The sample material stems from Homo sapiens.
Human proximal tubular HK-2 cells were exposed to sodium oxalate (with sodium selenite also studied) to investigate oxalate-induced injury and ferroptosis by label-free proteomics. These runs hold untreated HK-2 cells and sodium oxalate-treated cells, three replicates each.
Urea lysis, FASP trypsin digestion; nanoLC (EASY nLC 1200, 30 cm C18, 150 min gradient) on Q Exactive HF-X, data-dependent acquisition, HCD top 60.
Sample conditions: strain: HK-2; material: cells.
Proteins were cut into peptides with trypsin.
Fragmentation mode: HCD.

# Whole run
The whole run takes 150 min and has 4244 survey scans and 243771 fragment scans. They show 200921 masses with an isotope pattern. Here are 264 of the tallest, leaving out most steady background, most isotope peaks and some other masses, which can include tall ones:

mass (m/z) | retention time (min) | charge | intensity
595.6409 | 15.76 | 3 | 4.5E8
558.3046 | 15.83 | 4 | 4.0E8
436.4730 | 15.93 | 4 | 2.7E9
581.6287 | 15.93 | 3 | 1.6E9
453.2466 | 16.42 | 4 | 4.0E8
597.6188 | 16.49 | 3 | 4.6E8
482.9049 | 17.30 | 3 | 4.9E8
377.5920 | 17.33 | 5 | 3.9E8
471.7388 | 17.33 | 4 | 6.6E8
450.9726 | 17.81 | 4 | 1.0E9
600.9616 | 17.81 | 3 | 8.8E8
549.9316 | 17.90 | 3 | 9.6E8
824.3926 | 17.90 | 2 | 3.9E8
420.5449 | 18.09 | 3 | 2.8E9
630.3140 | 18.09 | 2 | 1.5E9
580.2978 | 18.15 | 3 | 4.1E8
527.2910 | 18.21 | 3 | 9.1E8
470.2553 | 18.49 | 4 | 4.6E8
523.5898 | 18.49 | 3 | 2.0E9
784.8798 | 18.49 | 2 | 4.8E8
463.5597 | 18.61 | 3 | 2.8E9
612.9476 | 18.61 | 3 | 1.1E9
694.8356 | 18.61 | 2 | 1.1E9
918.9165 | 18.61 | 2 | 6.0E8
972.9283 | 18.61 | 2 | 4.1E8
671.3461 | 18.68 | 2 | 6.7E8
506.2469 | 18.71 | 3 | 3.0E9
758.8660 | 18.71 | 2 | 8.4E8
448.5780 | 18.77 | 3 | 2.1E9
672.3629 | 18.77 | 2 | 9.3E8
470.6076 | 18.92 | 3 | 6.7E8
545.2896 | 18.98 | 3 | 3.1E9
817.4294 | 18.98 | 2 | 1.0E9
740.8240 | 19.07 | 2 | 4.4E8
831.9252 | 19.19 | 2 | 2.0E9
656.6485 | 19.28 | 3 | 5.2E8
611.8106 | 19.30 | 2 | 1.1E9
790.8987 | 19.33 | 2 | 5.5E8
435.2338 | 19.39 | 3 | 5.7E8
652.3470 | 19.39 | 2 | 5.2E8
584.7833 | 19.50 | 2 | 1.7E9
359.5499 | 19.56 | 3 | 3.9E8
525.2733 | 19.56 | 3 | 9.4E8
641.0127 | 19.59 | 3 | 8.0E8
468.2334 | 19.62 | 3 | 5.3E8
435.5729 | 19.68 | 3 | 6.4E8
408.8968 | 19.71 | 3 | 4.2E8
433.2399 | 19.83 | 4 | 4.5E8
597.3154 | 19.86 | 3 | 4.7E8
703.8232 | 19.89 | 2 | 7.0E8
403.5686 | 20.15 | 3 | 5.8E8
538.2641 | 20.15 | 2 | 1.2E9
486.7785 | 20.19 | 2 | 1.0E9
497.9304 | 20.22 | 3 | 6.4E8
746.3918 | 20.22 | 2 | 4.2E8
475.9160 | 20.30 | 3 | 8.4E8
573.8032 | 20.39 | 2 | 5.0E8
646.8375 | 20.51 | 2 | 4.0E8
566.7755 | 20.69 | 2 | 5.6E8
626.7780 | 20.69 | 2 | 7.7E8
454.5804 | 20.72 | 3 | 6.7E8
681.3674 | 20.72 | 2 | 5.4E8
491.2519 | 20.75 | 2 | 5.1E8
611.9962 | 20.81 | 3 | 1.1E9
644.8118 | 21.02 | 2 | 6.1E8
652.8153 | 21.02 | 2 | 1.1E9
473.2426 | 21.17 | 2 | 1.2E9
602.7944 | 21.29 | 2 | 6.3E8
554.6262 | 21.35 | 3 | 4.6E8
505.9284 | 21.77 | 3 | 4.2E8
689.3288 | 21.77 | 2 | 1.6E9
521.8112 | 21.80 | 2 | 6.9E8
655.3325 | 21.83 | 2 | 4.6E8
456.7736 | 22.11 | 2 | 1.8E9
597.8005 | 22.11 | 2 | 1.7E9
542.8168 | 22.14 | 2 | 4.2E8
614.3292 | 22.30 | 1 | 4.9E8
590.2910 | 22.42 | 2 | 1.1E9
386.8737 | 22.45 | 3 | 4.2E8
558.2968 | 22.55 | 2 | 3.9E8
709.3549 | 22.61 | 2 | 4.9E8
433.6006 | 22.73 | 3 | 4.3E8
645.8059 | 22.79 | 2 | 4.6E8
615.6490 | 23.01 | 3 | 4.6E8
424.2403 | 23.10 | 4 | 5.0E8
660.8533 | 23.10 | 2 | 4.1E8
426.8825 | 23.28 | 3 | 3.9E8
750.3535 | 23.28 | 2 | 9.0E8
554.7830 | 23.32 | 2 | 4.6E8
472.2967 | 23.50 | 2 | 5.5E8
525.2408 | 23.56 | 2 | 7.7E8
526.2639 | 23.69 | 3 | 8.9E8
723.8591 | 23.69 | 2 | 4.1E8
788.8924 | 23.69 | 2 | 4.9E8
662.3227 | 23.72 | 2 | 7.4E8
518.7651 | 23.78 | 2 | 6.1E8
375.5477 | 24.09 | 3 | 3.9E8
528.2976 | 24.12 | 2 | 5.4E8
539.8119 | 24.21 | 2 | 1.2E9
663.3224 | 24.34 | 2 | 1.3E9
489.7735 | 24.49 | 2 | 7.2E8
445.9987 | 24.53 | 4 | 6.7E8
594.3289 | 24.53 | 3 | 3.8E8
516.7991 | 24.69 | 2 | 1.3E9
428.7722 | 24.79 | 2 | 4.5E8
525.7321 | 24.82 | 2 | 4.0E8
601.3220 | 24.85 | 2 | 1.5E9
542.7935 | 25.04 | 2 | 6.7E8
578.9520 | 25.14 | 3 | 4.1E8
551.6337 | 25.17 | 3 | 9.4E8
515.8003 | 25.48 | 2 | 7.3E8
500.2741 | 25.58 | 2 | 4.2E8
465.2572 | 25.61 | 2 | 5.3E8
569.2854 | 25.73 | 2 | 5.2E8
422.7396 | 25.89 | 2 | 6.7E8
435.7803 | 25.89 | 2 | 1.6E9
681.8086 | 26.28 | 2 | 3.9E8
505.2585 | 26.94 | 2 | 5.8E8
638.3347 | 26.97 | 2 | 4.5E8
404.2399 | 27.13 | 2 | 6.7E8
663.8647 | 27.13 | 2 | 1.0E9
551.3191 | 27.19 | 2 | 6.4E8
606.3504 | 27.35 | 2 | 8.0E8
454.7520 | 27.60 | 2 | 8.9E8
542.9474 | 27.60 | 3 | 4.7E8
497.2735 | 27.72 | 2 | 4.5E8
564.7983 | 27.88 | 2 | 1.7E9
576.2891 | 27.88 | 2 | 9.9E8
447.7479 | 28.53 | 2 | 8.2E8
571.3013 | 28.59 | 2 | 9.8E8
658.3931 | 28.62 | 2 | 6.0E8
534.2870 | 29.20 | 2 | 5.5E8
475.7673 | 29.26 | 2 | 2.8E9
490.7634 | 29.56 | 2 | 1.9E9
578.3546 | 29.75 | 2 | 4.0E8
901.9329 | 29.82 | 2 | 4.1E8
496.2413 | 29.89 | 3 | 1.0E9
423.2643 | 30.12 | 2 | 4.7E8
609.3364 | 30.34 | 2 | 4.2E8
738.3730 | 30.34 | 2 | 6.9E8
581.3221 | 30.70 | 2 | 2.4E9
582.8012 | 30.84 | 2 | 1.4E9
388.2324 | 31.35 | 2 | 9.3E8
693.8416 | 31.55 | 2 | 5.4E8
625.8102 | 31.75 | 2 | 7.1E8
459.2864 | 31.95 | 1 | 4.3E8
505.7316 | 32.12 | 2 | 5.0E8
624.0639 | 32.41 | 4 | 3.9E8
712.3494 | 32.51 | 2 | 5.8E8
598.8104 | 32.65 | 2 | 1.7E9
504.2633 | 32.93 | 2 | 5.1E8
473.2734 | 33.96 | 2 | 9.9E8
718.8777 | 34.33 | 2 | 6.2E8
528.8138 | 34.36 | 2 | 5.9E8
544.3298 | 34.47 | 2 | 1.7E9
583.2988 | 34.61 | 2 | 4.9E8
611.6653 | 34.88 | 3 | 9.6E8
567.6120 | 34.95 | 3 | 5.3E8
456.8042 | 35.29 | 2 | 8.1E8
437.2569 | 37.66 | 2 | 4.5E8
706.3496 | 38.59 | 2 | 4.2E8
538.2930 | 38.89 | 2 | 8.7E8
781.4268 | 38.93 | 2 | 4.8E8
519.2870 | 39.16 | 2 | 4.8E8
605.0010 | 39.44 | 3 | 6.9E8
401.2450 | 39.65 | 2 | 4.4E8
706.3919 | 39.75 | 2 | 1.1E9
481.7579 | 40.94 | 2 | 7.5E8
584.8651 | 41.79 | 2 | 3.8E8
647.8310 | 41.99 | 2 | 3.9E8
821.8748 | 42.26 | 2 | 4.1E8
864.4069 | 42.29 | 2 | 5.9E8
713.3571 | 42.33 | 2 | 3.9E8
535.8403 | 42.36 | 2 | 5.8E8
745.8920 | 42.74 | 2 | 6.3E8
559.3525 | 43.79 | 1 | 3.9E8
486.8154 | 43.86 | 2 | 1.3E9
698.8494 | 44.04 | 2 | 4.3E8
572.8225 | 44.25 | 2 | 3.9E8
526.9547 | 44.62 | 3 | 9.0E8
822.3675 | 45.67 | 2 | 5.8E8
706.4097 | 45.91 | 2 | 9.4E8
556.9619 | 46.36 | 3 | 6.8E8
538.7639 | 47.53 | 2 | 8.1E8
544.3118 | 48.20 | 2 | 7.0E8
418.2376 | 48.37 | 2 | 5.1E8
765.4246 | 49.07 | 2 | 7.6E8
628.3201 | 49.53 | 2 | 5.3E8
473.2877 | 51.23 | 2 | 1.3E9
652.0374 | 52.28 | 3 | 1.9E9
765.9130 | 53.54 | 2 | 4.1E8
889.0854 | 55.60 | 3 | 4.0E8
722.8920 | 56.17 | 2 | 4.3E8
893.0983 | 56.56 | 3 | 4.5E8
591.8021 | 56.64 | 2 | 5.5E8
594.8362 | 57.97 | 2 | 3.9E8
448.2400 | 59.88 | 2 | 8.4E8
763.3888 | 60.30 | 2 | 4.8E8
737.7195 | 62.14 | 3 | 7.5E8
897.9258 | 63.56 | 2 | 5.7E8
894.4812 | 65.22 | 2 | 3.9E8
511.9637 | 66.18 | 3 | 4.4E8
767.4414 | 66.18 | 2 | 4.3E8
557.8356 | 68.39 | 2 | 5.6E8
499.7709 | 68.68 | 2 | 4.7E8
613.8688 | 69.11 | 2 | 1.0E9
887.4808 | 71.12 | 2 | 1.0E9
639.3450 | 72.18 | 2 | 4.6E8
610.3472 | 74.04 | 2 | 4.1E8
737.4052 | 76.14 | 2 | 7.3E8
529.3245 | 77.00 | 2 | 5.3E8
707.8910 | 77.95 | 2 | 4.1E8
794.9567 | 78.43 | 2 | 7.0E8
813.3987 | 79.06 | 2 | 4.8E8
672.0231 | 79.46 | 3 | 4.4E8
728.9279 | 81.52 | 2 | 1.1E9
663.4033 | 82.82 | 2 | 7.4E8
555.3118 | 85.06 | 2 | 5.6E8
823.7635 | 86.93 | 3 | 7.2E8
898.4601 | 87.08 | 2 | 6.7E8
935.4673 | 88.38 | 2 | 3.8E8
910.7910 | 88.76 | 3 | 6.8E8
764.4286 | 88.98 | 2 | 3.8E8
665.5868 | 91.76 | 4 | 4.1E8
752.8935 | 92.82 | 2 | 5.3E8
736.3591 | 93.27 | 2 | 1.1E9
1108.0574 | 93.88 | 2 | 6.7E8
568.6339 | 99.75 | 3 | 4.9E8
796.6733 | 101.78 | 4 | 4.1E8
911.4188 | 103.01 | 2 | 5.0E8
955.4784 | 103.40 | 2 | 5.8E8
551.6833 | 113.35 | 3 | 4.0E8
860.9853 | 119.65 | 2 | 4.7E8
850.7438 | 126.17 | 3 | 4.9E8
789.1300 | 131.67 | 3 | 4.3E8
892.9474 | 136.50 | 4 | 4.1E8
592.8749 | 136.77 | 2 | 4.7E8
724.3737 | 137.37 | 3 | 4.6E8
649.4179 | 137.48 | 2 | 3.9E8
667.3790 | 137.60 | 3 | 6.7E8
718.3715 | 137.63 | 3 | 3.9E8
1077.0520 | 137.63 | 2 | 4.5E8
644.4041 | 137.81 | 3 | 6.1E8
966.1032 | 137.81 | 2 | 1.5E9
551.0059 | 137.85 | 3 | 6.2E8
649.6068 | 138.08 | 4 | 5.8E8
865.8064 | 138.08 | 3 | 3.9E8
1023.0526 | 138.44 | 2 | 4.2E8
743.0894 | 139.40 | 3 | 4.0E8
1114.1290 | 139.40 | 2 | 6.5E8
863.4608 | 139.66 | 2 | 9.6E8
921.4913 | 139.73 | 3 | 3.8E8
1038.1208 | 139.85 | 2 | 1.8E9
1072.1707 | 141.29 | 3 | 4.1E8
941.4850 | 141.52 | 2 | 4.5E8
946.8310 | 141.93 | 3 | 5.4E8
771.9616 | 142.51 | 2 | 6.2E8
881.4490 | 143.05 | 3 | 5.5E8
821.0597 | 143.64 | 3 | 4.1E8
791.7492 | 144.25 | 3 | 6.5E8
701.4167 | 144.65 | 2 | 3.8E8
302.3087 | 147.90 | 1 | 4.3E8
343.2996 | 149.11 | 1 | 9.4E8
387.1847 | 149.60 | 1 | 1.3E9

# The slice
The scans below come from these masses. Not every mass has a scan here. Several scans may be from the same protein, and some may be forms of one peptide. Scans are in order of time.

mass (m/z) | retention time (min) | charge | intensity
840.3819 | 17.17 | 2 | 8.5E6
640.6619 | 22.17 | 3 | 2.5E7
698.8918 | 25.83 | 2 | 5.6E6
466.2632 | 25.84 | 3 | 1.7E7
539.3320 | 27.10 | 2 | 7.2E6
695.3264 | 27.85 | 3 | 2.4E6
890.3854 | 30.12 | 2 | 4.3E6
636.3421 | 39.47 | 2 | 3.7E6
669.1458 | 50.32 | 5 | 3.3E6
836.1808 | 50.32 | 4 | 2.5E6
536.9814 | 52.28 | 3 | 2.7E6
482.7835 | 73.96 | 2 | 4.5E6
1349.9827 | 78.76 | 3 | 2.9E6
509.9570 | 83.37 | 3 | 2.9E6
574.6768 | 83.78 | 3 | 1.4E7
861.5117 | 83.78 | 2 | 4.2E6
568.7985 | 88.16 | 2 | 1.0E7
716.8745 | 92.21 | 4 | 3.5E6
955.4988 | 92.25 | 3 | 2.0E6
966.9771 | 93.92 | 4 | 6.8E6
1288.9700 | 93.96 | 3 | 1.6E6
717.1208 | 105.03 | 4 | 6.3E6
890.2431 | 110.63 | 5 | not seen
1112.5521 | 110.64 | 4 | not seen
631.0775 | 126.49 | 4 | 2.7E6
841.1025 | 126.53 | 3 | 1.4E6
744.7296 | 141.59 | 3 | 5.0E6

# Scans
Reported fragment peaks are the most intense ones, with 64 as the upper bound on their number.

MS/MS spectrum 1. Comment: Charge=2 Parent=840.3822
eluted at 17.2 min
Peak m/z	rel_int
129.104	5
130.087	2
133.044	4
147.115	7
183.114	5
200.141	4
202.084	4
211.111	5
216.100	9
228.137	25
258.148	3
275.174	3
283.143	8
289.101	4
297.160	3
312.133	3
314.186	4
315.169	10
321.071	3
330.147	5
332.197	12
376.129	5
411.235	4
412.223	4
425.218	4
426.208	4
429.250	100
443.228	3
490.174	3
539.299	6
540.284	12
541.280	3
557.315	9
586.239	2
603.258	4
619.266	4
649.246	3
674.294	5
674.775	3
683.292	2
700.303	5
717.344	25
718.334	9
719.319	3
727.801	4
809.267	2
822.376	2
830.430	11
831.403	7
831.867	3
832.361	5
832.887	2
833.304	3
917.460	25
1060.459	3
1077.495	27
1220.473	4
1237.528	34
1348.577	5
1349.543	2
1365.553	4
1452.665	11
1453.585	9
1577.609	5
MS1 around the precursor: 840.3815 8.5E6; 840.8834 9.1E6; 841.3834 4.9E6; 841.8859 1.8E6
Identified fragments: {"y1": 147.12, "y2": 275.17, "y3": 332.20, "y4": 429.25, "y5": 557.32, "y6": 717.34, "y7": 830.43, "y8": 917.46, "y9": 1077.50, "y10": 1237.53, "y10^2": 619.27, "y11^2": 683.29, "b2": 228.14, "b3": 315.17, "b4": 443.23, "b5": 603.26, "b11": 1348.58, "y1-18": 129.10, "y1-17": 130.09, "y2-17": 258.15, "y3-18": 314.19, "y4-17": 412.22, "y5-17": 540.28, "y9-17": 1060.46, "y11-18^2": 674.29, "y11-17^2": 674.78, "b2-17": 211.11, "b3-18": 297.16, "b4-18": 425.22, "b4-17": 426.21, "b5-17": 586.24, "b7-17": 833.30, "a2": 200.14, "precursor-17^2": 831.87, "internal NS": 202.08, "internal SQ": 216.10, "internal QPG": 283.14, "internal QC(cam)": 289.10, "internal NSQ-18": 312.13, "internal C(cam)C(cam)": 321.07, "internal NSQ": 330.15, "internal NSQC(cam)": 490.17, "Imm-C(cam)": 133.04, "precursor-17^2 13C": 832.36}
Putative peptide: INSQC(cam)C(cam)SLC(cam)QPGQK, 99%
From: Tumor necrosis factor receptor superfamily member 5 (CD40, P25942)

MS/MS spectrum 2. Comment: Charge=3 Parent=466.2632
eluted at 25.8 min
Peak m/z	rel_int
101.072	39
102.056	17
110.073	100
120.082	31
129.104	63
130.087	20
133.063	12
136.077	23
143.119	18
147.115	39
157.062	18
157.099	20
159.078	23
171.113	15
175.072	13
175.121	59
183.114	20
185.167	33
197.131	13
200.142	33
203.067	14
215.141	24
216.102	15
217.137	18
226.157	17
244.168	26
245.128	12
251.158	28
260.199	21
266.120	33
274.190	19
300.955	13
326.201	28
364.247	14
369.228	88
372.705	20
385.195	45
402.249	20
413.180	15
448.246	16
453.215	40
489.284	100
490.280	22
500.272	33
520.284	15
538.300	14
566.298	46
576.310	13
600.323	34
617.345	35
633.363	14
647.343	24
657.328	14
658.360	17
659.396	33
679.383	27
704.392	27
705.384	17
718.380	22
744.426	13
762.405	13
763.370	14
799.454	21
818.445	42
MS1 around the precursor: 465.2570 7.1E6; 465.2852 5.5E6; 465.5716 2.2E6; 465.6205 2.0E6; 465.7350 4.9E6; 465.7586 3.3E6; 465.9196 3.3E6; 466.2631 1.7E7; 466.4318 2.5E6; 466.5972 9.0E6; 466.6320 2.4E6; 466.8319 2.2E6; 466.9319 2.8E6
Identified fragments: {"y1": 175.12, "y2": 274.19, "y3": 402.25, "y4": 489.28, "y5": 617.35, "y6": 718.38, "b2": 203.07, "b4": 453.22, "b5": 566.30, "b6": 679.38, "y5-17": 600.32, "a2": 175.07, "a5": 538.30, "Imm-Q": 101.07, "Imm-H": 110.07}
Putative peptide: SDLHLLTQSQVR, 99%
From: Neural cell adhesion molecule L1 (L1CAM, P32004)

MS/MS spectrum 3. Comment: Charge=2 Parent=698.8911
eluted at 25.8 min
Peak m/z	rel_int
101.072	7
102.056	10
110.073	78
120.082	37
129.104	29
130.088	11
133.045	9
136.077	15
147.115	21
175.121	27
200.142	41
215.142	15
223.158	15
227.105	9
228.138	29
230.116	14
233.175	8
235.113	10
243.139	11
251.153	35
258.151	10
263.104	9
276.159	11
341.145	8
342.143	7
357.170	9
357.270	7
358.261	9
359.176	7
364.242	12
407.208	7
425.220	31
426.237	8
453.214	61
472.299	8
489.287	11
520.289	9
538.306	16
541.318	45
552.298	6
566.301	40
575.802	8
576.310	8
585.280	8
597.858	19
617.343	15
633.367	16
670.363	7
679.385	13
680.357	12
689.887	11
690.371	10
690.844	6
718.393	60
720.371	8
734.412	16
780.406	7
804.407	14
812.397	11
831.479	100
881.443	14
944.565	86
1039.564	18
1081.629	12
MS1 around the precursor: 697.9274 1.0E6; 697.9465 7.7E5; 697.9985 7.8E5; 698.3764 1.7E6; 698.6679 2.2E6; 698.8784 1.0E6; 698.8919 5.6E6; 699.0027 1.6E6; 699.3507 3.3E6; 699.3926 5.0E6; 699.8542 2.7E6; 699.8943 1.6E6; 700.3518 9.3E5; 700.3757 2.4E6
Same neutral mass as scan 2, in a different charge state and at about the same time. Shared peaks include that scan's b4, b5, b6, y1, y4, y5 and y6.
Identified fragments: {"y1": 175.12, "y4": 489.29, "y5": 617.34, "y6": 718.39, "y7": 831.48, "y8": 944.57, "y9": 1081.63, "y9^2": 541.32, "y10^2": 597.86, "b4": 453.21, "b5": 566.30, "b6": 679.39, "a4": 425.22, "a5": 538.31, "precursor-18^2": 689.89, "precursor-17^2": 690.37, "internal QV-28": 200.14, "internal LT": 215.14, "internal LH-28": 223.16, "internal QV": 228.14, "internal TQ": 230.12, "internal LH": 251.15, "internal LHL": 364.24, "Imm-Q": 101.07, "Imm-H": 110.07}
Putative peptide: SDLHLLTQSQVR, 99%
From: Neural cell adhesion molecule L1 (L1CAM, P32004)

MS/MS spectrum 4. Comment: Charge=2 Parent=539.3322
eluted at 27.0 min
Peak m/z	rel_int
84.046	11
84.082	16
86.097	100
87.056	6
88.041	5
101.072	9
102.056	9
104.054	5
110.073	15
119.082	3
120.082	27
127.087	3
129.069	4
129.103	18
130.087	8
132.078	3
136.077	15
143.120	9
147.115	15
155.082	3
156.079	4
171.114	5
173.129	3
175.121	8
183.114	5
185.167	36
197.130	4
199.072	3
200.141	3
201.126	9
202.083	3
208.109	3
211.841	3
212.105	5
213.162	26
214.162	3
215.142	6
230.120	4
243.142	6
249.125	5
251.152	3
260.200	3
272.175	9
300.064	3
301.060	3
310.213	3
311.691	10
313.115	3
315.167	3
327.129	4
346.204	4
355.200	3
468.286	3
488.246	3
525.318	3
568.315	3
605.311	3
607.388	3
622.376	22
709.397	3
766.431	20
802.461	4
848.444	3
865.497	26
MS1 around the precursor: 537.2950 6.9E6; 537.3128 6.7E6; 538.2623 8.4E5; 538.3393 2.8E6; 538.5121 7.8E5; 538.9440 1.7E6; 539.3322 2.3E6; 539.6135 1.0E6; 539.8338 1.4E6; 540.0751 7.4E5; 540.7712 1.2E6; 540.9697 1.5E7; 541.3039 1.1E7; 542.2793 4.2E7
Identified fragments: {"y1": 175.12, "y2": 272.18, "y5": 525.32, "y6": 622.38, "y6^2": 311.69, "y7": 709.40, "y7^2": 355.20, "y8": 766.43, "y9": 865.50, "b2": 213.16, "y7-18^2": 346.20, "a2": 185.17, "internal PG-28": 127.09, "internal PG": 155.08, "internal PV": 197.13, "Imm-L/I": 86.10}
Putative peptide: LVVGSPGPVPR, 99%
From: Neural cell adhesion molecule L1 (L1CAM, P32004)

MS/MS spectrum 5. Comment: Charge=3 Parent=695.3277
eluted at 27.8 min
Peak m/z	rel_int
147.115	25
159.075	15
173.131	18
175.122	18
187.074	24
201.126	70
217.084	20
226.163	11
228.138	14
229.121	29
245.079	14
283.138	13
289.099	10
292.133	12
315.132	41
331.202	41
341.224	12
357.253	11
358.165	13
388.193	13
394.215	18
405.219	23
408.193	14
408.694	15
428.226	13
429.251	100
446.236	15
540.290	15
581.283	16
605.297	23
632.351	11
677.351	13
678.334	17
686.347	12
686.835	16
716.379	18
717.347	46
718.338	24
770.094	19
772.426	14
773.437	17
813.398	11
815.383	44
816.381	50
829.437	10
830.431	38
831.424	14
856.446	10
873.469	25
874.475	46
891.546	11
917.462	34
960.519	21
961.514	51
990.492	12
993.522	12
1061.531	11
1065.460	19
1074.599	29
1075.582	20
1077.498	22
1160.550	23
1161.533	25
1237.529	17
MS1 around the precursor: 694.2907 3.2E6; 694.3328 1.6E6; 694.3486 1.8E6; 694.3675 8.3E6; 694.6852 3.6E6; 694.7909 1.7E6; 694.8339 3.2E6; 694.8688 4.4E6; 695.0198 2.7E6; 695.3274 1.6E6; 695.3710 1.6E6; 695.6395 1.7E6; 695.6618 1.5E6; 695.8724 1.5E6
Against scan 1, the neutral mass is about 404.21 Da heavier. The peaks in common include that scan's y1, y4, y6, y7, y8, y9 and y10. Moved by the same mass: scan 1's b2 to 632.35 (b5 here).
Identified fragments: {"y1": 147.12, "y4": 429.25, "y6": 717.35, "y7": 830.43, "y8": 917.46, "y9": 1077.50, "y10": 1237.53, "b2": 292.13, "b3": 405.22, "b5": 632.35, "y5-17": 540.29, "y7-17": 813.40, "b3-17": 388.19, "b7-18": 829.44, "internal LIN": 341.22}
Putative peptide: QYLINSQC(cam)C(cam)SLC(cam)QPGQK, 99%
From: Tumor necrosis factor receptor superfamily member 5 (CD40, P25942)

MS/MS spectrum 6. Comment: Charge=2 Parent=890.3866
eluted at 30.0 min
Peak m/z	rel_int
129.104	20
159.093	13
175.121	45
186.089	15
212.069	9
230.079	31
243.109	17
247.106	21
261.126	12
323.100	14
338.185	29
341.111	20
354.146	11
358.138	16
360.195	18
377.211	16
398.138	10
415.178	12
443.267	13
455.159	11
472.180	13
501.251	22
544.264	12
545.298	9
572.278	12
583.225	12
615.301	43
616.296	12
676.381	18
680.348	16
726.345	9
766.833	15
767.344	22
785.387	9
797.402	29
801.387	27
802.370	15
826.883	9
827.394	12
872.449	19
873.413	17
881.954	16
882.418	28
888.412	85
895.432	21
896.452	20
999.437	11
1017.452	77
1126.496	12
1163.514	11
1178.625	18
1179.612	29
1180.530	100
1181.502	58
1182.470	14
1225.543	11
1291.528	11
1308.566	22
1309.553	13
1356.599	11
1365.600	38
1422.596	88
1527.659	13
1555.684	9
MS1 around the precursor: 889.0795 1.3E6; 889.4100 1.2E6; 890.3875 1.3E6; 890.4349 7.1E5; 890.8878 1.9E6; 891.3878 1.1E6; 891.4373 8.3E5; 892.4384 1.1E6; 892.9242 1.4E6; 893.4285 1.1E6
Identified fragments: {"y1": 175.12, "y2": 338.19, "y3": 501.25, "y4": 615.30, "y5": 801.39, "y6": 888.41, "y7": 1017.45, "y8": 1180.53, "y9": 1308.57, "y10": 1365.60, "y11": 1422.60, "b2": 230.08, "b3": 358.14, "b5": 472.18, "y7-18": 999.44, "y9-17": 1291.53, "y12-18^2": 766.83, "y12-17^2": 767.34, "b2-18": 212.07, "b3-17": 341.11, "b4-17": 398.14, "b5-17": 455.16, "b6-17": 583.23, "internal QG": 186.09, "internal NQ": 243.11, "Imm-W": 159.09}
Putative peptide: DNQGGQYESWNYYR, 99%
From: DnaJ homolog subfamily C member 10 (DNAJC10, Q8IXB1)

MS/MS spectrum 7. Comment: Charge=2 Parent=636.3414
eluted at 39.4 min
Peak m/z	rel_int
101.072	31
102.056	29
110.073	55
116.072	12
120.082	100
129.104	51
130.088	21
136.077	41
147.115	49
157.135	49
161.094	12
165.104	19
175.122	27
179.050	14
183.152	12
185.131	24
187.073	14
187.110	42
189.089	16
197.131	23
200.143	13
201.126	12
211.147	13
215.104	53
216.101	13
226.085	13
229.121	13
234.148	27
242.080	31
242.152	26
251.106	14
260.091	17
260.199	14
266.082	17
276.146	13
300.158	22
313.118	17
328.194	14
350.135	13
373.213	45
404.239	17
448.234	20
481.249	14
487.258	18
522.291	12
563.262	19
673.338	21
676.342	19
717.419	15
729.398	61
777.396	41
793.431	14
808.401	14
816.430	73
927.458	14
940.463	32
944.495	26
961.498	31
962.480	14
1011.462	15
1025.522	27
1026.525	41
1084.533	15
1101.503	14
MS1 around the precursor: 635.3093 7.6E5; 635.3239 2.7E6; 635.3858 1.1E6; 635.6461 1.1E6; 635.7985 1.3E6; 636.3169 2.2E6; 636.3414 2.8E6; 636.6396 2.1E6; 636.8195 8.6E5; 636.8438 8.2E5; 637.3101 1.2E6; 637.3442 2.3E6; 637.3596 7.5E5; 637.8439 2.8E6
Identified fragments: {"y1": 175.12, "y7": 729.40, "y8": 816.43, "y9": 944.50, "b2": 215.10, "b3": 328.19, "b10": 1026.53, "y9-17": 927.46, "a2": 187.11, "Imm-Q": 101.07}
Putative peptide: DVLQSPLDSAAR, 99%
From: Procollagen galactosyltransferase 1 (COLGALT1, Q8NBJ5)

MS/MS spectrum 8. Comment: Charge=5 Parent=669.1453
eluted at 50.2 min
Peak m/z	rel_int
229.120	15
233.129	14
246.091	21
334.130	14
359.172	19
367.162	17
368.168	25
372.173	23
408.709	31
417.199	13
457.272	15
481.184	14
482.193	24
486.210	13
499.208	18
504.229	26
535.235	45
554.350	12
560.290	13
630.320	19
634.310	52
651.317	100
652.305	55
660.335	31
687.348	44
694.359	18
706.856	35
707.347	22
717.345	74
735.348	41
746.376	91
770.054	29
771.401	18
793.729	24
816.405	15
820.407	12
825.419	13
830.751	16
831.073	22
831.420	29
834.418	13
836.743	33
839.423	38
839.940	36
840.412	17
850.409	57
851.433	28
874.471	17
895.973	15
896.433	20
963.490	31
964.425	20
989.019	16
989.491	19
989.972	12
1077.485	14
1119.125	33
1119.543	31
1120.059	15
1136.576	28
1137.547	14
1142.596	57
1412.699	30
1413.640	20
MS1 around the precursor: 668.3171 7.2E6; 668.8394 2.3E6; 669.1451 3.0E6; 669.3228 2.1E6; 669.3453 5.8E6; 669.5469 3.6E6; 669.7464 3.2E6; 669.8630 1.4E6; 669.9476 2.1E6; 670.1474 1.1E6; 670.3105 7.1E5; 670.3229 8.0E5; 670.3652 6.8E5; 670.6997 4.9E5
Identified fragments: {"y6": 630.32, "y7": 687.35, "y8": 850.41, "y9": 963.49, "y13": 1412.70, "y13^2": 706.86, "y15^2": 839.42, "y16^2": 895.97, "y17^2": 989.02, "y19^3": 746.38, "y20^3": 770.05, "y22^3": 836.74, "b3": 372.17, "b4": 535.24, "b5": 634.31, "b6": 735.35, "b7": 834.42, "b20^3": 793.73, "b21^3": 831.42, "y8-17^2": 417.20, "b6-18": 717.35, "b6-18^2": 359.17, "b7-18": 816.41, "b7-18^2": 408.71, "internal VE": 229.12, "internal PYWL": 560.29}
Putative peptide: HAYYVTVEAAPYWLHKPQSHLYGPGETAR, 99%
From: Neural cell adhesion molecule L1 (L1CAM, P32004)

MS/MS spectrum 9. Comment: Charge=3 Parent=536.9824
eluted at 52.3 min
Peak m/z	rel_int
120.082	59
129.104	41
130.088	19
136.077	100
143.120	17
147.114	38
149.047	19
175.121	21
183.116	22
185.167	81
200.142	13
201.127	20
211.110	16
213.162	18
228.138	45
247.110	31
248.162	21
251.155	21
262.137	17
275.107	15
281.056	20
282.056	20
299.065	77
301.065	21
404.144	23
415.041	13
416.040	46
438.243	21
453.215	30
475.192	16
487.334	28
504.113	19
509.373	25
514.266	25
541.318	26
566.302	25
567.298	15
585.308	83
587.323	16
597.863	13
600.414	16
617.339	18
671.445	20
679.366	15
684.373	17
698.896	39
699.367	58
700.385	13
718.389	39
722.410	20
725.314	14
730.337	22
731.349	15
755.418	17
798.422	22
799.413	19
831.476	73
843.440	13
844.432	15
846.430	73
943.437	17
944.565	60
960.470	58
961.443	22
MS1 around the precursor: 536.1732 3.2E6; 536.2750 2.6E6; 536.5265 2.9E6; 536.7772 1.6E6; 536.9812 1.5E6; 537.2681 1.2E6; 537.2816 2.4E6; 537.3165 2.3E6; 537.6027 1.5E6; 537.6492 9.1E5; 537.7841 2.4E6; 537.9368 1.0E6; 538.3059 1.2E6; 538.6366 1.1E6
Against scan 2, the neutral mass is about 212.16 Da heavier. The peaks in common include scan 2's y1, y5 and y6.
Identified fragments: {"y1": 175.12, "y5": 617.34, "y6": 718.39, "y7": 831.48, "y8": 944.57, "y9^2": 541.32, "y10^2": 597.86, "y12^2": 698.90, "y13^2": 755.42, "b2": 213.16, "y6-18": 700.39, "a2": 185.17, "internal SDLH": 453.22}
Putative peptide: VLSDLHLLTQSQVR, 99%
From: Neural cell adhesion molecule L1 (L1CAM, P32004)

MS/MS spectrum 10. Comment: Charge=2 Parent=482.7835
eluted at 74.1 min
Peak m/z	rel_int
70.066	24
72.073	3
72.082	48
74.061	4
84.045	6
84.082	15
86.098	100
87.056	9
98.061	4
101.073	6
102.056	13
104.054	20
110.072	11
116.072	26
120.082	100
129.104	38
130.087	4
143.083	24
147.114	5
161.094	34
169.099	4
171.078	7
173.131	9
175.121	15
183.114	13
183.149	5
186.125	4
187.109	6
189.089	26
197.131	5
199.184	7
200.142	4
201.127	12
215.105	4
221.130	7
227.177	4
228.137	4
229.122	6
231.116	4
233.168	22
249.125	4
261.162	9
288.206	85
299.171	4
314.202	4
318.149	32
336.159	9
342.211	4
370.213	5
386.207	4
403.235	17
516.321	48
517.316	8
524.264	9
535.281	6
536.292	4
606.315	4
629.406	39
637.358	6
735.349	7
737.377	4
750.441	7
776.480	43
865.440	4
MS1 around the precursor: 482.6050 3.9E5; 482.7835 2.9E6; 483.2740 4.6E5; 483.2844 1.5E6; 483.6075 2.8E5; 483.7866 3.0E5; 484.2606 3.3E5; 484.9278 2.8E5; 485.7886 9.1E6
Identified fragments: {"y1": 175.12, "y2": 288.21, "y3": 403.24, "y4": 516.32, "y5": 629.41, "y6": 776.48, "b2": 189.09, "b3": 336.16, "y3-17": 386.21, "b2-18": 171.08, "b3-18": 318.15, "a2": 161.09, "internal LI-28": 199.18, "internal ID-28": 201.13, "internal TF-28": 221.13, "internal LI": 227.18, "internal ID": 229.12, "internal TF-18": 231.12, "internal FL-28": 233.17, "internal TF": 249.13, "internal FL": 261.16, "Imm-T": 74.06, "Imm-L/I": 86.10, "Imm-F": 120.08}
Putative peptide: STFLIDLR, 99%
From: Procollagen galactosyltransferase 1 (COLGALT1, Q8NBJ5) (or a close relative)

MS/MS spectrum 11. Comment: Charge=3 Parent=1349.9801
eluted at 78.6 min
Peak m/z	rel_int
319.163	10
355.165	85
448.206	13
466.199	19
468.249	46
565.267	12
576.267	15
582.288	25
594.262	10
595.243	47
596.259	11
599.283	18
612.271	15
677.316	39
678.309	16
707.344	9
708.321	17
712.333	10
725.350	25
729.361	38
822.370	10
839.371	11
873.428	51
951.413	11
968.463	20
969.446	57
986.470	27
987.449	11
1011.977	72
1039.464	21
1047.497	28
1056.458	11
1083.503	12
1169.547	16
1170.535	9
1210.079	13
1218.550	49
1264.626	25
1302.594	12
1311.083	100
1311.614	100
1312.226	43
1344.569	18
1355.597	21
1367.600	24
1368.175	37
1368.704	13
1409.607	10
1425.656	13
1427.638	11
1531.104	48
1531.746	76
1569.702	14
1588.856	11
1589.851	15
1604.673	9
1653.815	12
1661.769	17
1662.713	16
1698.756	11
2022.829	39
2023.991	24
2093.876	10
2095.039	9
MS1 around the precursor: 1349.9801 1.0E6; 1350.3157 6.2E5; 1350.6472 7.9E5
Identified fragments: {"y3": 319.16, "y4": 448.21, "y5": 576.27, "y6": 677.32, "y8": 873.43, "y11": 1218.55, "y12": 1355.60, "y12^2": 678.31, "y14": 1569.70, "y15": 1698.76, "y18^2": 1011.98, "y19^2": 1047.50, "y25^2": 1311.61, "y26^2": 1368.18, "y27^2": 1425.66, "b3": 355.17, "b5": 612.27, "b6": 725.35, "b8": 986.47, "b9": 1083.50, "y25-18^2": 1302.59, "b4-17": 466.20, "b5-18": 594.26, "b5-17": 595.24, "b6-18": 707.34, "b6-17": 708.32, "b7-17": 822.37, "b8-18": 968.46, "b8-17": 969.45, "b12-17": 1409.61, "internal PQEI": 468.25, "internal PQEIN": 582.29, "internal PQEINF": 729.36}
Putative peptide: QEPQEINFPDDLPGSN(deam)TAAPVQETLHGC(cam)QPVTQEDGK, 55%; alternatively QEPQEINFPDDLPGSNTAAPVQETLHGC(cam)QPVTQEDGK at M+1, 35%
A deamidated peptide is hard to tell from a heavier isotope of the unmodified one.
From: Tumor necrosis factor receptor superfamily member 5 (CD40, P25942)

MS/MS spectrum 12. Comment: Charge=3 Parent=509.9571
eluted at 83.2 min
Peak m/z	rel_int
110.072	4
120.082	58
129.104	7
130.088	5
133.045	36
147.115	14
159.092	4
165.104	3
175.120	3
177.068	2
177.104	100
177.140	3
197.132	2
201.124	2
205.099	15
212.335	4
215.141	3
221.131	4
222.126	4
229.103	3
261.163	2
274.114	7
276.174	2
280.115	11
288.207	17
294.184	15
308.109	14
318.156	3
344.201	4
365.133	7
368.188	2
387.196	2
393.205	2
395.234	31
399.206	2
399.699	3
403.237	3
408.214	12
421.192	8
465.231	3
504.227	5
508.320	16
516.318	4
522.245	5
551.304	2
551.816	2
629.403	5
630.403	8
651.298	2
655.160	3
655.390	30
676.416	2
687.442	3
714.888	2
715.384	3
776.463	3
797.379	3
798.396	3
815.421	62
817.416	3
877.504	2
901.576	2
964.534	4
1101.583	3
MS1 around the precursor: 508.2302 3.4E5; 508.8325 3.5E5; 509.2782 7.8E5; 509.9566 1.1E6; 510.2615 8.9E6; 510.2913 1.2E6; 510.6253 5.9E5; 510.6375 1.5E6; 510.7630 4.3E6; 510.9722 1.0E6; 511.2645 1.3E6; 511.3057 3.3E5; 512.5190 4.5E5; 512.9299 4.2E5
Relative to scan 10, this peptide measures about 563.30 Da heavier. Shared peaks include scan 10's y1, y2, y3, y4, y5 and y6.
Identified fragments: {"y1": 175.12, "y2": 288.21, "y3": 403.24, "y4": 516.32, "y5": 629.40, "y6": 776.46, "y7": 877.50, "y8": 964.53, "y9": 1101.58, "y9^2": 551.30, "y12^2": 714.89, "b2": 197.13, "Imm-H": 110.07, "Imm-F": 120.08, "y12^2 13C": 715.38}
Putative peptide: VPMVHSTFLIDLR, 99%
From: Procollagen galactosyltransferase 1 (COLGALT1, Q8NBJ5) (or a close relative)

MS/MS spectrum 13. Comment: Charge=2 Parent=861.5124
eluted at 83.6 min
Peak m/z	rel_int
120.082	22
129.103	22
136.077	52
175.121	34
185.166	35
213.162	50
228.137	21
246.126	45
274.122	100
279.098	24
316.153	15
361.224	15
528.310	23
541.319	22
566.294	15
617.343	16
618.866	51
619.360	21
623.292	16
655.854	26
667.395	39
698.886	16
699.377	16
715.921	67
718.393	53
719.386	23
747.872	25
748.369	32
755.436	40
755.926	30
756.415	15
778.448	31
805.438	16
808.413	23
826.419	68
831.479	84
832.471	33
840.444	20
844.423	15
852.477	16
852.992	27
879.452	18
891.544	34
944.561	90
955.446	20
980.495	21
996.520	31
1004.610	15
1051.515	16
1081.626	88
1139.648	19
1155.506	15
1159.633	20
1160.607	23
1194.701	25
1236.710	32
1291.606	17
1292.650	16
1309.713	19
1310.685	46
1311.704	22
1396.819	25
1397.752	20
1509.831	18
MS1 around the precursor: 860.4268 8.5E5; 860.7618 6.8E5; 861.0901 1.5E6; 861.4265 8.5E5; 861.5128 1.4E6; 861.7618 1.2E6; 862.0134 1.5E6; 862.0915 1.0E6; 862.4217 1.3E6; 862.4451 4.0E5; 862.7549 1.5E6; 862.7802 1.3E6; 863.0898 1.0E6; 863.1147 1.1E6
Compared with scan 9, the neutral mass is about 113.08 Da heavier. The peaks in common include scan 9's y1, y5, y6, y7, y8, y9^2 and y12^2.
Identified fragments: {"y1": 175.12, "y5": 617.34, "y6": 718.39, "y7": 831.48, "y8": 944.56, "y9": 1081.63, "y9^2": 541.32, "y10": 1194.70, "y11": 1309.71, "y12^2": 698.89, "y13": 1509.83, "y13^2": 755.44, "b2": 213.16, "b5": 528.31, "b7": 778.45, "b8": 891.54, "b9": 1004.61, "b13-18^2": 715.92, "a2": 185.17, "precursor-17^2": 852.99, "internal LSD": 316.15}
Putative peptide: LVLSDLHLLTQSQVR, 99%
From: Neural cell adhesion molecule L1 (L1CAM, P32004)

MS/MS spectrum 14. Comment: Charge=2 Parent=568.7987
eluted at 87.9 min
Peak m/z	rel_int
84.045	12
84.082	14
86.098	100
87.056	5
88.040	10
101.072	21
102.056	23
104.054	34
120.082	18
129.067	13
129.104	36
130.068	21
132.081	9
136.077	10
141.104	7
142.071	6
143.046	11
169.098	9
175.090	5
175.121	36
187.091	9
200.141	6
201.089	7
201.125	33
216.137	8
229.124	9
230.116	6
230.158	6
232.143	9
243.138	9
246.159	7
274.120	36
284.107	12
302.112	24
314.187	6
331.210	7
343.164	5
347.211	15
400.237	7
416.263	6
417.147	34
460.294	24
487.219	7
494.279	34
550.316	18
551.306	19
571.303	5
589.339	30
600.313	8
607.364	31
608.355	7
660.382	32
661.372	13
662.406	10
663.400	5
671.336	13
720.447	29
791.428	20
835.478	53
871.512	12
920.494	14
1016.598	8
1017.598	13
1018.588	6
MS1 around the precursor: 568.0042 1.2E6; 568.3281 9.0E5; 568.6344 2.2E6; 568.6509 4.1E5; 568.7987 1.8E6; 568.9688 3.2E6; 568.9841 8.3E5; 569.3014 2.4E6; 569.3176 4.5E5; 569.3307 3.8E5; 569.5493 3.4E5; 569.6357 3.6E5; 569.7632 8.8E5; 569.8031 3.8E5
Identified fragments: {"y1": 175.12, "y2": 232.14, "y3": 331.21, "y4": 494.28, "y5": 607.36, "y6": 720.45, "y7": 835.48, "b2": 302.11, "b3": 417.15, "y3-17": 314.19, "b2-18": 284.11, "a1": 88.04, "a2": 274.12, "Imm-L/I": 86.10, "Imm-Y": 136.08}
Putative peptide: DWDLIYVGR, 99%
From: Procollagen galactosyltransferase 1 (COLGALT1, Q8NBJ5)

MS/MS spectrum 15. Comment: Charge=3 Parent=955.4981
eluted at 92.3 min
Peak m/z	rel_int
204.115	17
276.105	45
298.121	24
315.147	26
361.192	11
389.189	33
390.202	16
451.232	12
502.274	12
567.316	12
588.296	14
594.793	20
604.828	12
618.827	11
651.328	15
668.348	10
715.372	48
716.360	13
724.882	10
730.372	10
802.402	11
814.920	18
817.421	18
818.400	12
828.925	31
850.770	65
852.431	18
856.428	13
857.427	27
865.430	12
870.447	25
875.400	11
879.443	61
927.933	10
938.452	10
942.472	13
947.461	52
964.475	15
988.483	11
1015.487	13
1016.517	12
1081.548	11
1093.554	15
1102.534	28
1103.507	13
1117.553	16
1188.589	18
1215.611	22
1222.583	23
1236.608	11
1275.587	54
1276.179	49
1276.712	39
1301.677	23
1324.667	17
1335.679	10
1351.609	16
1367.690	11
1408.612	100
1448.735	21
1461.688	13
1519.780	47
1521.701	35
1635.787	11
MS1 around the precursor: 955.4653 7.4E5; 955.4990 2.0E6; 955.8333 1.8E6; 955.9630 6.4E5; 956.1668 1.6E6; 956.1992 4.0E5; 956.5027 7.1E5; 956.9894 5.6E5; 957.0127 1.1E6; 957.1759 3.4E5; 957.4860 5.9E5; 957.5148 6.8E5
Identified fragments: {"y4": 390.20, "y7": 715.37, "y8": 852.43, "y9": 1015.49, "y10": 1102.53, "y11": 1215.61, "y15": 1635.79, "y15^2": 818.40, "b2": 315.15, "y13-18^2": 730.37, "b2-17": 298.12, "b8-18": 942.47}
Putative peptide: WQPPLSHNGVLTGYVLSYHPLDEGGK, 90%
From: Neural cell adhesion molecule L1 (L1CAM, P32004)

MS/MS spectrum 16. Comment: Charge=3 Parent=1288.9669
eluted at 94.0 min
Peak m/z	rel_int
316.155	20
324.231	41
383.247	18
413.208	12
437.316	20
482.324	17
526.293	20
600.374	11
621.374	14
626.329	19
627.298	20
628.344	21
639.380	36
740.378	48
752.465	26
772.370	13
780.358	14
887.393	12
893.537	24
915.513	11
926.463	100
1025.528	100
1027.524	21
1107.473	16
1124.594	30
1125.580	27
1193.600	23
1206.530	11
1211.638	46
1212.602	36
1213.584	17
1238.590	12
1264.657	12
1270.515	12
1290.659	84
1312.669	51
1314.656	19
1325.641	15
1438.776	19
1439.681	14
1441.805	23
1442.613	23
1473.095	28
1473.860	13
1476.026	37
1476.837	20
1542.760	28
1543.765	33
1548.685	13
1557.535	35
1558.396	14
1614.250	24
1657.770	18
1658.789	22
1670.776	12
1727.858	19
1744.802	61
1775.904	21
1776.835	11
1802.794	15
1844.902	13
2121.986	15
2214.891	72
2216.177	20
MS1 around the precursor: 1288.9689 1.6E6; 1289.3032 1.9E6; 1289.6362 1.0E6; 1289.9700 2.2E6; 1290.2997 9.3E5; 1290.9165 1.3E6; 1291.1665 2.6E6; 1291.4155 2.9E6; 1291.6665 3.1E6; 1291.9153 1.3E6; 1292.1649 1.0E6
Identified fragments: {"y3": 383.25, "y5": 626.33, "y6": 740.38, "y7": 926.46, "y8": 1025.53, "y9": 1124.59, "y10": 1211.64, "y11": 1312.67, "y13": 1542.76, "y14": 1657.77, "y15": 1744.80, "b3": 316.16, "b4": 413.21, "b5": 526.29, "b6": 639.38, "b7": 752.47, "b8": 915.51, "b22^2": 1212.60, "y10-18": 1193.60, "y27-17^2": 1548.69, "b6-18": 621.37, "internal PLL": 324.23, "internal PLLI": 437.32, "y13 13C": 1543.77}
Putative peptide: SVEPLLIYPTHYTGDDGYVSDTETSVVWNNEHVK, 99%
From: Procollagen galactosyltransferase 1 (COLGALT1, Q8NBJ5)

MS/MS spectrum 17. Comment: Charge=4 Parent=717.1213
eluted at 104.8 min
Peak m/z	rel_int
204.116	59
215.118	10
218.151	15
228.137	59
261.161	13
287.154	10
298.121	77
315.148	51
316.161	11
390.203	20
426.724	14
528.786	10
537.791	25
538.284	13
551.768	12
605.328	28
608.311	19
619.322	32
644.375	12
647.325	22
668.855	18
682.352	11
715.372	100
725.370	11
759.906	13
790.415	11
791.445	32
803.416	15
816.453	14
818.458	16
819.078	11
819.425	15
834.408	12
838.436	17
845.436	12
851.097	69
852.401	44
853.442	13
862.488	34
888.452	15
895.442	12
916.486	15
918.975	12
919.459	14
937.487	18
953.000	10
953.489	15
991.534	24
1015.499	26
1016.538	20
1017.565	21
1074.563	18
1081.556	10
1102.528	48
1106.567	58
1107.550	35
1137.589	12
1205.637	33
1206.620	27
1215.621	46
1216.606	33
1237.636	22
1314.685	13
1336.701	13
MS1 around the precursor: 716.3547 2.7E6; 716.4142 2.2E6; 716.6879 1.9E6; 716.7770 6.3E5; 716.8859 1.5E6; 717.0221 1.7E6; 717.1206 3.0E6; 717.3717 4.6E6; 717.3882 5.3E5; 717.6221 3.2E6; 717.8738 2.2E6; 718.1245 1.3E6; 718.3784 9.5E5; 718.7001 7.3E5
Against scan 15, the neutral mass is about 0.98 Da heavier. Recurring here: that scan's b2, y4, y7, y9, y10 and y11.
Identified fragments: {"y3": 261.16, "y4": 390.20, "y7": 715.37, "y8^2": 426.72, "y9": 1015.50, "y10": 1102.53, "y10^2": 551.77, "y11": 1215.62, "y11^2": 608.31, "y12": 1314.69, "y18^2": 953.00, "y24^3": 851.10, "b2": 315.15, "b2-17": 298.12, "a2": 287.15, "internal PPLSHN(deam)": 647.33}
Putative peptide: WQPPLSHN(deam)GVLTGYVLSYHPLDEGGK, 75%
From: Neural cell adhesion molecule L1 (L1CAM, P32004), if the peptide is right

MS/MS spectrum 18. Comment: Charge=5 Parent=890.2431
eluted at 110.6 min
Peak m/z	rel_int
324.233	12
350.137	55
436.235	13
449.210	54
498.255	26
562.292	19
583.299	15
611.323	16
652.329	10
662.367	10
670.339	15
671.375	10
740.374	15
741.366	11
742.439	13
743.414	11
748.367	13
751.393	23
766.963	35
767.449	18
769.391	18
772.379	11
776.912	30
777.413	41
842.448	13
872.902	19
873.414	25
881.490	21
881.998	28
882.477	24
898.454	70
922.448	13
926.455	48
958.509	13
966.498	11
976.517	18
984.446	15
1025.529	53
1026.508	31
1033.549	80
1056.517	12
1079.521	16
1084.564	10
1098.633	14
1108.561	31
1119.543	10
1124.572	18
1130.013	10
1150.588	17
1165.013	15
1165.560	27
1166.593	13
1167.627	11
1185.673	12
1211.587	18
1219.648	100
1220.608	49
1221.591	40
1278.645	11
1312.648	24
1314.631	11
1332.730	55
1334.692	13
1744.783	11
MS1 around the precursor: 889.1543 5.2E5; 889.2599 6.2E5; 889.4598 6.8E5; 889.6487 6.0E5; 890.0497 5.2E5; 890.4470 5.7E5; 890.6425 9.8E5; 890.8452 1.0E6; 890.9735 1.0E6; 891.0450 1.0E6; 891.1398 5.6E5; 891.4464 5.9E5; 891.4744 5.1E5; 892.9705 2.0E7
Against scan 16, the neutral mass is about 582.30 Da heavier. Shared peaks include that scan's y6, y7, y8, y9, y11 and y15. Shifted by that mass: that scan's b3 to 898.45 (b8 here).
Identified fragments: {"y6": 740.37, "y7": 926.46, "y8": 1025.53, "y9": 1124.57, "y11": 1312.65, "y15": 1744.78, "y15^2": 872.90, "y16^2": 922.45, "b4": 436.24, "b5": 583.30, "b6": 670.34, "b7": 769.39, "b8": 898.45, "b9^2": 498.26, "b10": 1108.56, "b11^2": 611.32, "b29^3": 1079.52, "b6-18": 652.33, "b7-18": 751.39}
Putative peptide: NLHAFSVEPLLIYPTHYTGDDGYVSDTETSVVWNNEHVK, 90%
From: Procollagen galactosyltransferase 1 (COLGALT1, Q8NBJ5)

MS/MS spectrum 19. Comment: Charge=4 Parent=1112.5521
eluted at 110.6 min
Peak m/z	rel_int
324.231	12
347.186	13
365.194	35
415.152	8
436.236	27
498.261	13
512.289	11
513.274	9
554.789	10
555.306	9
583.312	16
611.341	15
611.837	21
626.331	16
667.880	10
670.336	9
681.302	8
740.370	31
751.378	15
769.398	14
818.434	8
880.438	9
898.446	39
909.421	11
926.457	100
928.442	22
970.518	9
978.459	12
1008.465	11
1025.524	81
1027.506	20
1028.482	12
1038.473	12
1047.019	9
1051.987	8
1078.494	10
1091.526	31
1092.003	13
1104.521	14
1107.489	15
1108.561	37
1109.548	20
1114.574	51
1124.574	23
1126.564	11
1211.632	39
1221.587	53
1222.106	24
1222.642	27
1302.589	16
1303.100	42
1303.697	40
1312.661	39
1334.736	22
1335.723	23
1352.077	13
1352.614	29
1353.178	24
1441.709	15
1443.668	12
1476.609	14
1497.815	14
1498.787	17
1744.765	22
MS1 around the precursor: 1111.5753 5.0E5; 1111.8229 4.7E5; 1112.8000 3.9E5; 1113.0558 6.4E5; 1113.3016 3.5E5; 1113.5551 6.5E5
Same neutral mass as scan 18, at another charge and at about the same time. Shared peaks include that scan's b7, b8, b10, y6, y7, y8, y9 and y11.
Identified fragments: {"y4": 512.29, "y5": 626.33, "y6": 740.37, "y7": 926.46, "y8": 1025.52, "y9": 1124.57, "y10": 1211.63, "y11": 1312.66, "y12": 1441.71, "y27^3": 1038.47, "b3": 365.19, "b4": 436.24, "b6": 670.34, "b7": 769.40, "b8": 898.45, "b10": 1108.56, "b10^2": 554.79, "b11^2": 611.34, "b12": 1334.74, "b12^2": 667.88, "b13": 1497.82, "y7-17": 909.42, "b3-18": 347.19, "b7-18": 751.38, "b8-18": 880.44, "b9-17": 978.46, "b20-17^2": 1126.56, "internal PLL": 324.23}
Putative peptide: NLHAFSVEPLLIYPTHYTGDDGYVSDTETSVVWNNEHVK, 90%
From: Procollagen galactosyltransferase 1 (COLGALT1, Q8NBJ5)

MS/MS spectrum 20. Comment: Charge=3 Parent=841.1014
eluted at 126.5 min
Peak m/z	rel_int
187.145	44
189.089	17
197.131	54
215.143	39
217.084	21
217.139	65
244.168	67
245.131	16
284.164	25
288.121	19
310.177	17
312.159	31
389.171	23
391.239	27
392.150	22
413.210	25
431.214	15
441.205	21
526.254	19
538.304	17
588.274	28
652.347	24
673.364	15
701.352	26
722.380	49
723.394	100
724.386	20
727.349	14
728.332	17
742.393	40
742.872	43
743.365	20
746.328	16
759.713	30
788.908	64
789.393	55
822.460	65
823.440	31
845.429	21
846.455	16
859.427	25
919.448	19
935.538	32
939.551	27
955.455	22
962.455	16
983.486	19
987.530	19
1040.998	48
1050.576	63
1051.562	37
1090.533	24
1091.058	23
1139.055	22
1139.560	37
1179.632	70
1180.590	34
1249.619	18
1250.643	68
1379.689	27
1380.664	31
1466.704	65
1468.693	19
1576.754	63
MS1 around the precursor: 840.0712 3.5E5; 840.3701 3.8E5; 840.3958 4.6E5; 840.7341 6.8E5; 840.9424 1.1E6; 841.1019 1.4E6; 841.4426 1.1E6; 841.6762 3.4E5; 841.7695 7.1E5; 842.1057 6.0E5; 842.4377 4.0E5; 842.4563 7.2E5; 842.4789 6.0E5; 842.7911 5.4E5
Identified fragments: {"y2": 310.18, "y4": 526.25, "y6": 722.38, "y7": 859.43, "y8": 987.53, "y10": 1249.62, "y11": 1380.66, "y13": 1576.75, "y13^2": 788.91, "y14^2": 845.43, "y16^2": 983.49, "y17^2": 1041.00, "y18^2": 1090.53, "y19^2": 1139.06, "y19^3": 759.71, "b2": 245.13, "a2": 217.14, "internal PVDEFL": 701.35, "y19^2 13C": 1139.56}
Putative peptide: MLPVDEFLPVMFDKHPVSEYK, 99%
From: Procollagen galactosyltransferase 1 (COLGALT1, Q8NBJ5)
Probably co-isolated: ITSEAEDLVANFFPK (2+), giving b4 431.21, y4 538.30, y5 652.35, y8 935.54, y11 1250.64, y12 1379.69

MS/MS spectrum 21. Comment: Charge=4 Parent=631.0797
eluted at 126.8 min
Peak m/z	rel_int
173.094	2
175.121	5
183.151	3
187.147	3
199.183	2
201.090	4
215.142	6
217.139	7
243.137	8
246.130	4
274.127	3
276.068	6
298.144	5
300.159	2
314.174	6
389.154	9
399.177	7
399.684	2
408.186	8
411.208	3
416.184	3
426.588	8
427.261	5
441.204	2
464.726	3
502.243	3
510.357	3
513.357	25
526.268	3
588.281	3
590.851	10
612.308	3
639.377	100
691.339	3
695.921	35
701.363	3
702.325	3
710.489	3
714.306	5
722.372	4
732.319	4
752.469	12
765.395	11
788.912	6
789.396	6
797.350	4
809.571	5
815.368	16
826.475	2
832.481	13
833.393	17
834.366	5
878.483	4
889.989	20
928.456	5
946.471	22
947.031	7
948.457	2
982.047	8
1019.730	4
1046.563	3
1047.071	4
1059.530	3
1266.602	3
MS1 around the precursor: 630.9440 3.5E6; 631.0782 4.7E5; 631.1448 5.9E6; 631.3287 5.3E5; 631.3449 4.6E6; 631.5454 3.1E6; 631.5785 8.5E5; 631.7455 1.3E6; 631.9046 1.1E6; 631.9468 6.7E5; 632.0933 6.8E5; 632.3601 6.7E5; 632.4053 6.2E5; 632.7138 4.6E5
Identified fragments: {"y6": 722.37, "y13^3": 526.27, "a2": 217.14}
Putative peptide: MLPVDEFLPVMFDKHPVSEYK, 60%
From: Procollagen galactosyltransferase 1 (COLGALT1, Q8NBJ5), if the peptide is right

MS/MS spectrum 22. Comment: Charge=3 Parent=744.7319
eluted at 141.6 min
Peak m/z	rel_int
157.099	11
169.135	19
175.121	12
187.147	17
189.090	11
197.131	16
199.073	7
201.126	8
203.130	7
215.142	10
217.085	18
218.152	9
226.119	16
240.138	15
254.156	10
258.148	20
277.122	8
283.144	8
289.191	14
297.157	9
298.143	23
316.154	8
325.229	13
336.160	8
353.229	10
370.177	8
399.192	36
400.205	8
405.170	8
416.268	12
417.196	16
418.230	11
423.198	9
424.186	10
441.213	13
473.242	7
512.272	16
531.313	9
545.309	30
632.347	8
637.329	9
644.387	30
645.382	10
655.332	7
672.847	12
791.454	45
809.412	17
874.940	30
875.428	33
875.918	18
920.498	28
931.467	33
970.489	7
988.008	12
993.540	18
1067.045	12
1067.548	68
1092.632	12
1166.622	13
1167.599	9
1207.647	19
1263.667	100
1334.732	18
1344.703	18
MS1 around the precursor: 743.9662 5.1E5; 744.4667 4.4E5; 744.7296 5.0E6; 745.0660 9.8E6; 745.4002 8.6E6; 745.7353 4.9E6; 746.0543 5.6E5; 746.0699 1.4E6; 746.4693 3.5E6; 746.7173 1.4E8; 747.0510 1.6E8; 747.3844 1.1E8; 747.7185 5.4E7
Identified fragments: {"y2": 218.15, "y3": 289.19, "y4": 418.23, "y5": 531.31, "y6": 644.39, "y7": 791.45, "y9": 993.54, "y11": 1207.65, "y12": 1344.70, "y12^2": 672.85, "y14^2": 809.41, "y15^2": 874.94, "y16^2": 931.47, "y17^2": 988.01, "y19^2": 1067.05, "b2": 157.10, "b3": 258.15, "y2-17": 201.13, "b3-18": 240.14}
Putative peptide: VGTLIMC(cam)LHDVSDFLLEAAK, 99%
From: Ceramide synthase 5 (CERS5, Q8N5B7)

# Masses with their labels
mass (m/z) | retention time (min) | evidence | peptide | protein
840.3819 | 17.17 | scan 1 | INSQC(cam)C(cam)SLC(cam)QPGQK | CD40
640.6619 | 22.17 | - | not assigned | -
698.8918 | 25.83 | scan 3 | SDLHLLTQSQVR | L1CAM
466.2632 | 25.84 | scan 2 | SDLHLLTQSQVR | L1CAM
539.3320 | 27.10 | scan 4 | LVVGSPGPVPR | L1CAM
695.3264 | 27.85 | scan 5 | QYLINSQC(cam)C(cam)SLC(cam)QPGQK | CD40
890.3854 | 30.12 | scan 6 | DNQGGQYESWNYYR | DNAJC10
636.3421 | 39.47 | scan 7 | DVLQSPLDSAAR | COLGALT1
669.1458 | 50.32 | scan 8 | HAYYVTVEAAPYWLHKPQSHLYGPGETAR | L1CAM
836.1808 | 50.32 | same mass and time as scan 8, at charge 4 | HAYYVTVEAAPYWLHKPQSHLYGPGETAR | L1CAM
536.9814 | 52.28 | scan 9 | VLSDLHLLTQSQVR | L1CAM
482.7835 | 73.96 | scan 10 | STFLIDLR | COLGALT1 (or a close relative)
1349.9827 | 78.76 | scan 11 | QEPQEINFPDDLPGSN(deam)TAAPVQETLHGC(cam)QPVTQEDGK (uncertain) | CD40
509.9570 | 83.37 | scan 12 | VPMVHSTFLIDLR | COLGALT1 (or a close relative)
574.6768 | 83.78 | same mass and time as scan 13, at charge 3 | LVLSDLHLLTQSQVR | L1CAM
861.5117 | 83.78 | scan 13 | LVLSDLHLLTQSQVR | L1CAM
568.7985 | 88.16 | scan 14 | DWDLIYVGR | COLGALT1
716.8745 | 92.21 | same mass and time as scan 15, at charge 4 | WQPPLSHNGVLTGYVLSYHPLDEGGK | L1CAM
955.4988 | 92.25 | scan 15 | WQPPLSHNGVLTGYVLSYHPLDEGGK | L1CAM
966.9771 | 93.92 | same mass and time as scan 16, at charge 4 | SVEPLLIYPTHYTGDDGYVSDTETSVVWNNEHVK | COLGALT1
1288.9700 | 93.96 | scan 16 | SVEPLLIYPTHYTGDDGYVSDTETSVVWNNEHVK | COLGALT1
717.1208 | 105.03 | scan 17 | WQPPLSHN(deam)GVLTGYVLSYHPLDEGGK (uncertain) | L1CAM, if the peptide is right
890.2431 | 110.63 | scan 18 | NLHAFSVEPLLIYPTHYTGDDGYVSDTETSVVWNNEHVK | COLGALT1
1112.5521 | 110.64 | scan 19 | NLHAFSVEPLLIYPTHYTGDDGYVSDTETSVVWNNEHVK | COLGALT1
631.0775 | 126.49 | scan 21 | MLPVDEFLPVMFDKHPVSEYK (uncertain) | COLGALT1, if the peptide is right
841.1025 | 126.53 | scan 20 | MLPVDEFLPVMFDKHPVSEYK | COLGALT1
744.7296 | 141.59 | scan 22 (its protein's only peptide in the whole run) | VGTLIMC(cam)LHDVSDFLLEAAK | CERS5 (rests on one peptide)

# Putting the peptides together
- Scans 1, 5 and 11: 3 peptides of Tumor necrosis factor receptor superfamily member 5 (CD40, P25942). These scans cover residues 30-46 and 231-267 of its 277 residues.
- Scans 2, 3, 4, 8, 9, 13 and 15: 6 peptides of Neural cell adhesion molecule L1 (L1CAM, P32004). These scans cover residues 323-351, 607-632 and 938-963 of its 1257 residues. Scan 17 may belong here too.
- Scans 7, 10, 12, 14, 16, 18, 19 and 20: 7 peptides of Procollagen galactosyltransferase 1 (COLGALT1, Q8NBJ5). These scans cover residues 231-243, 461-469, 518-538, 545-583 and 608-619 of its 622 residues. 2 of the peptides could also come from a close relative. Scan 21 may belong here too.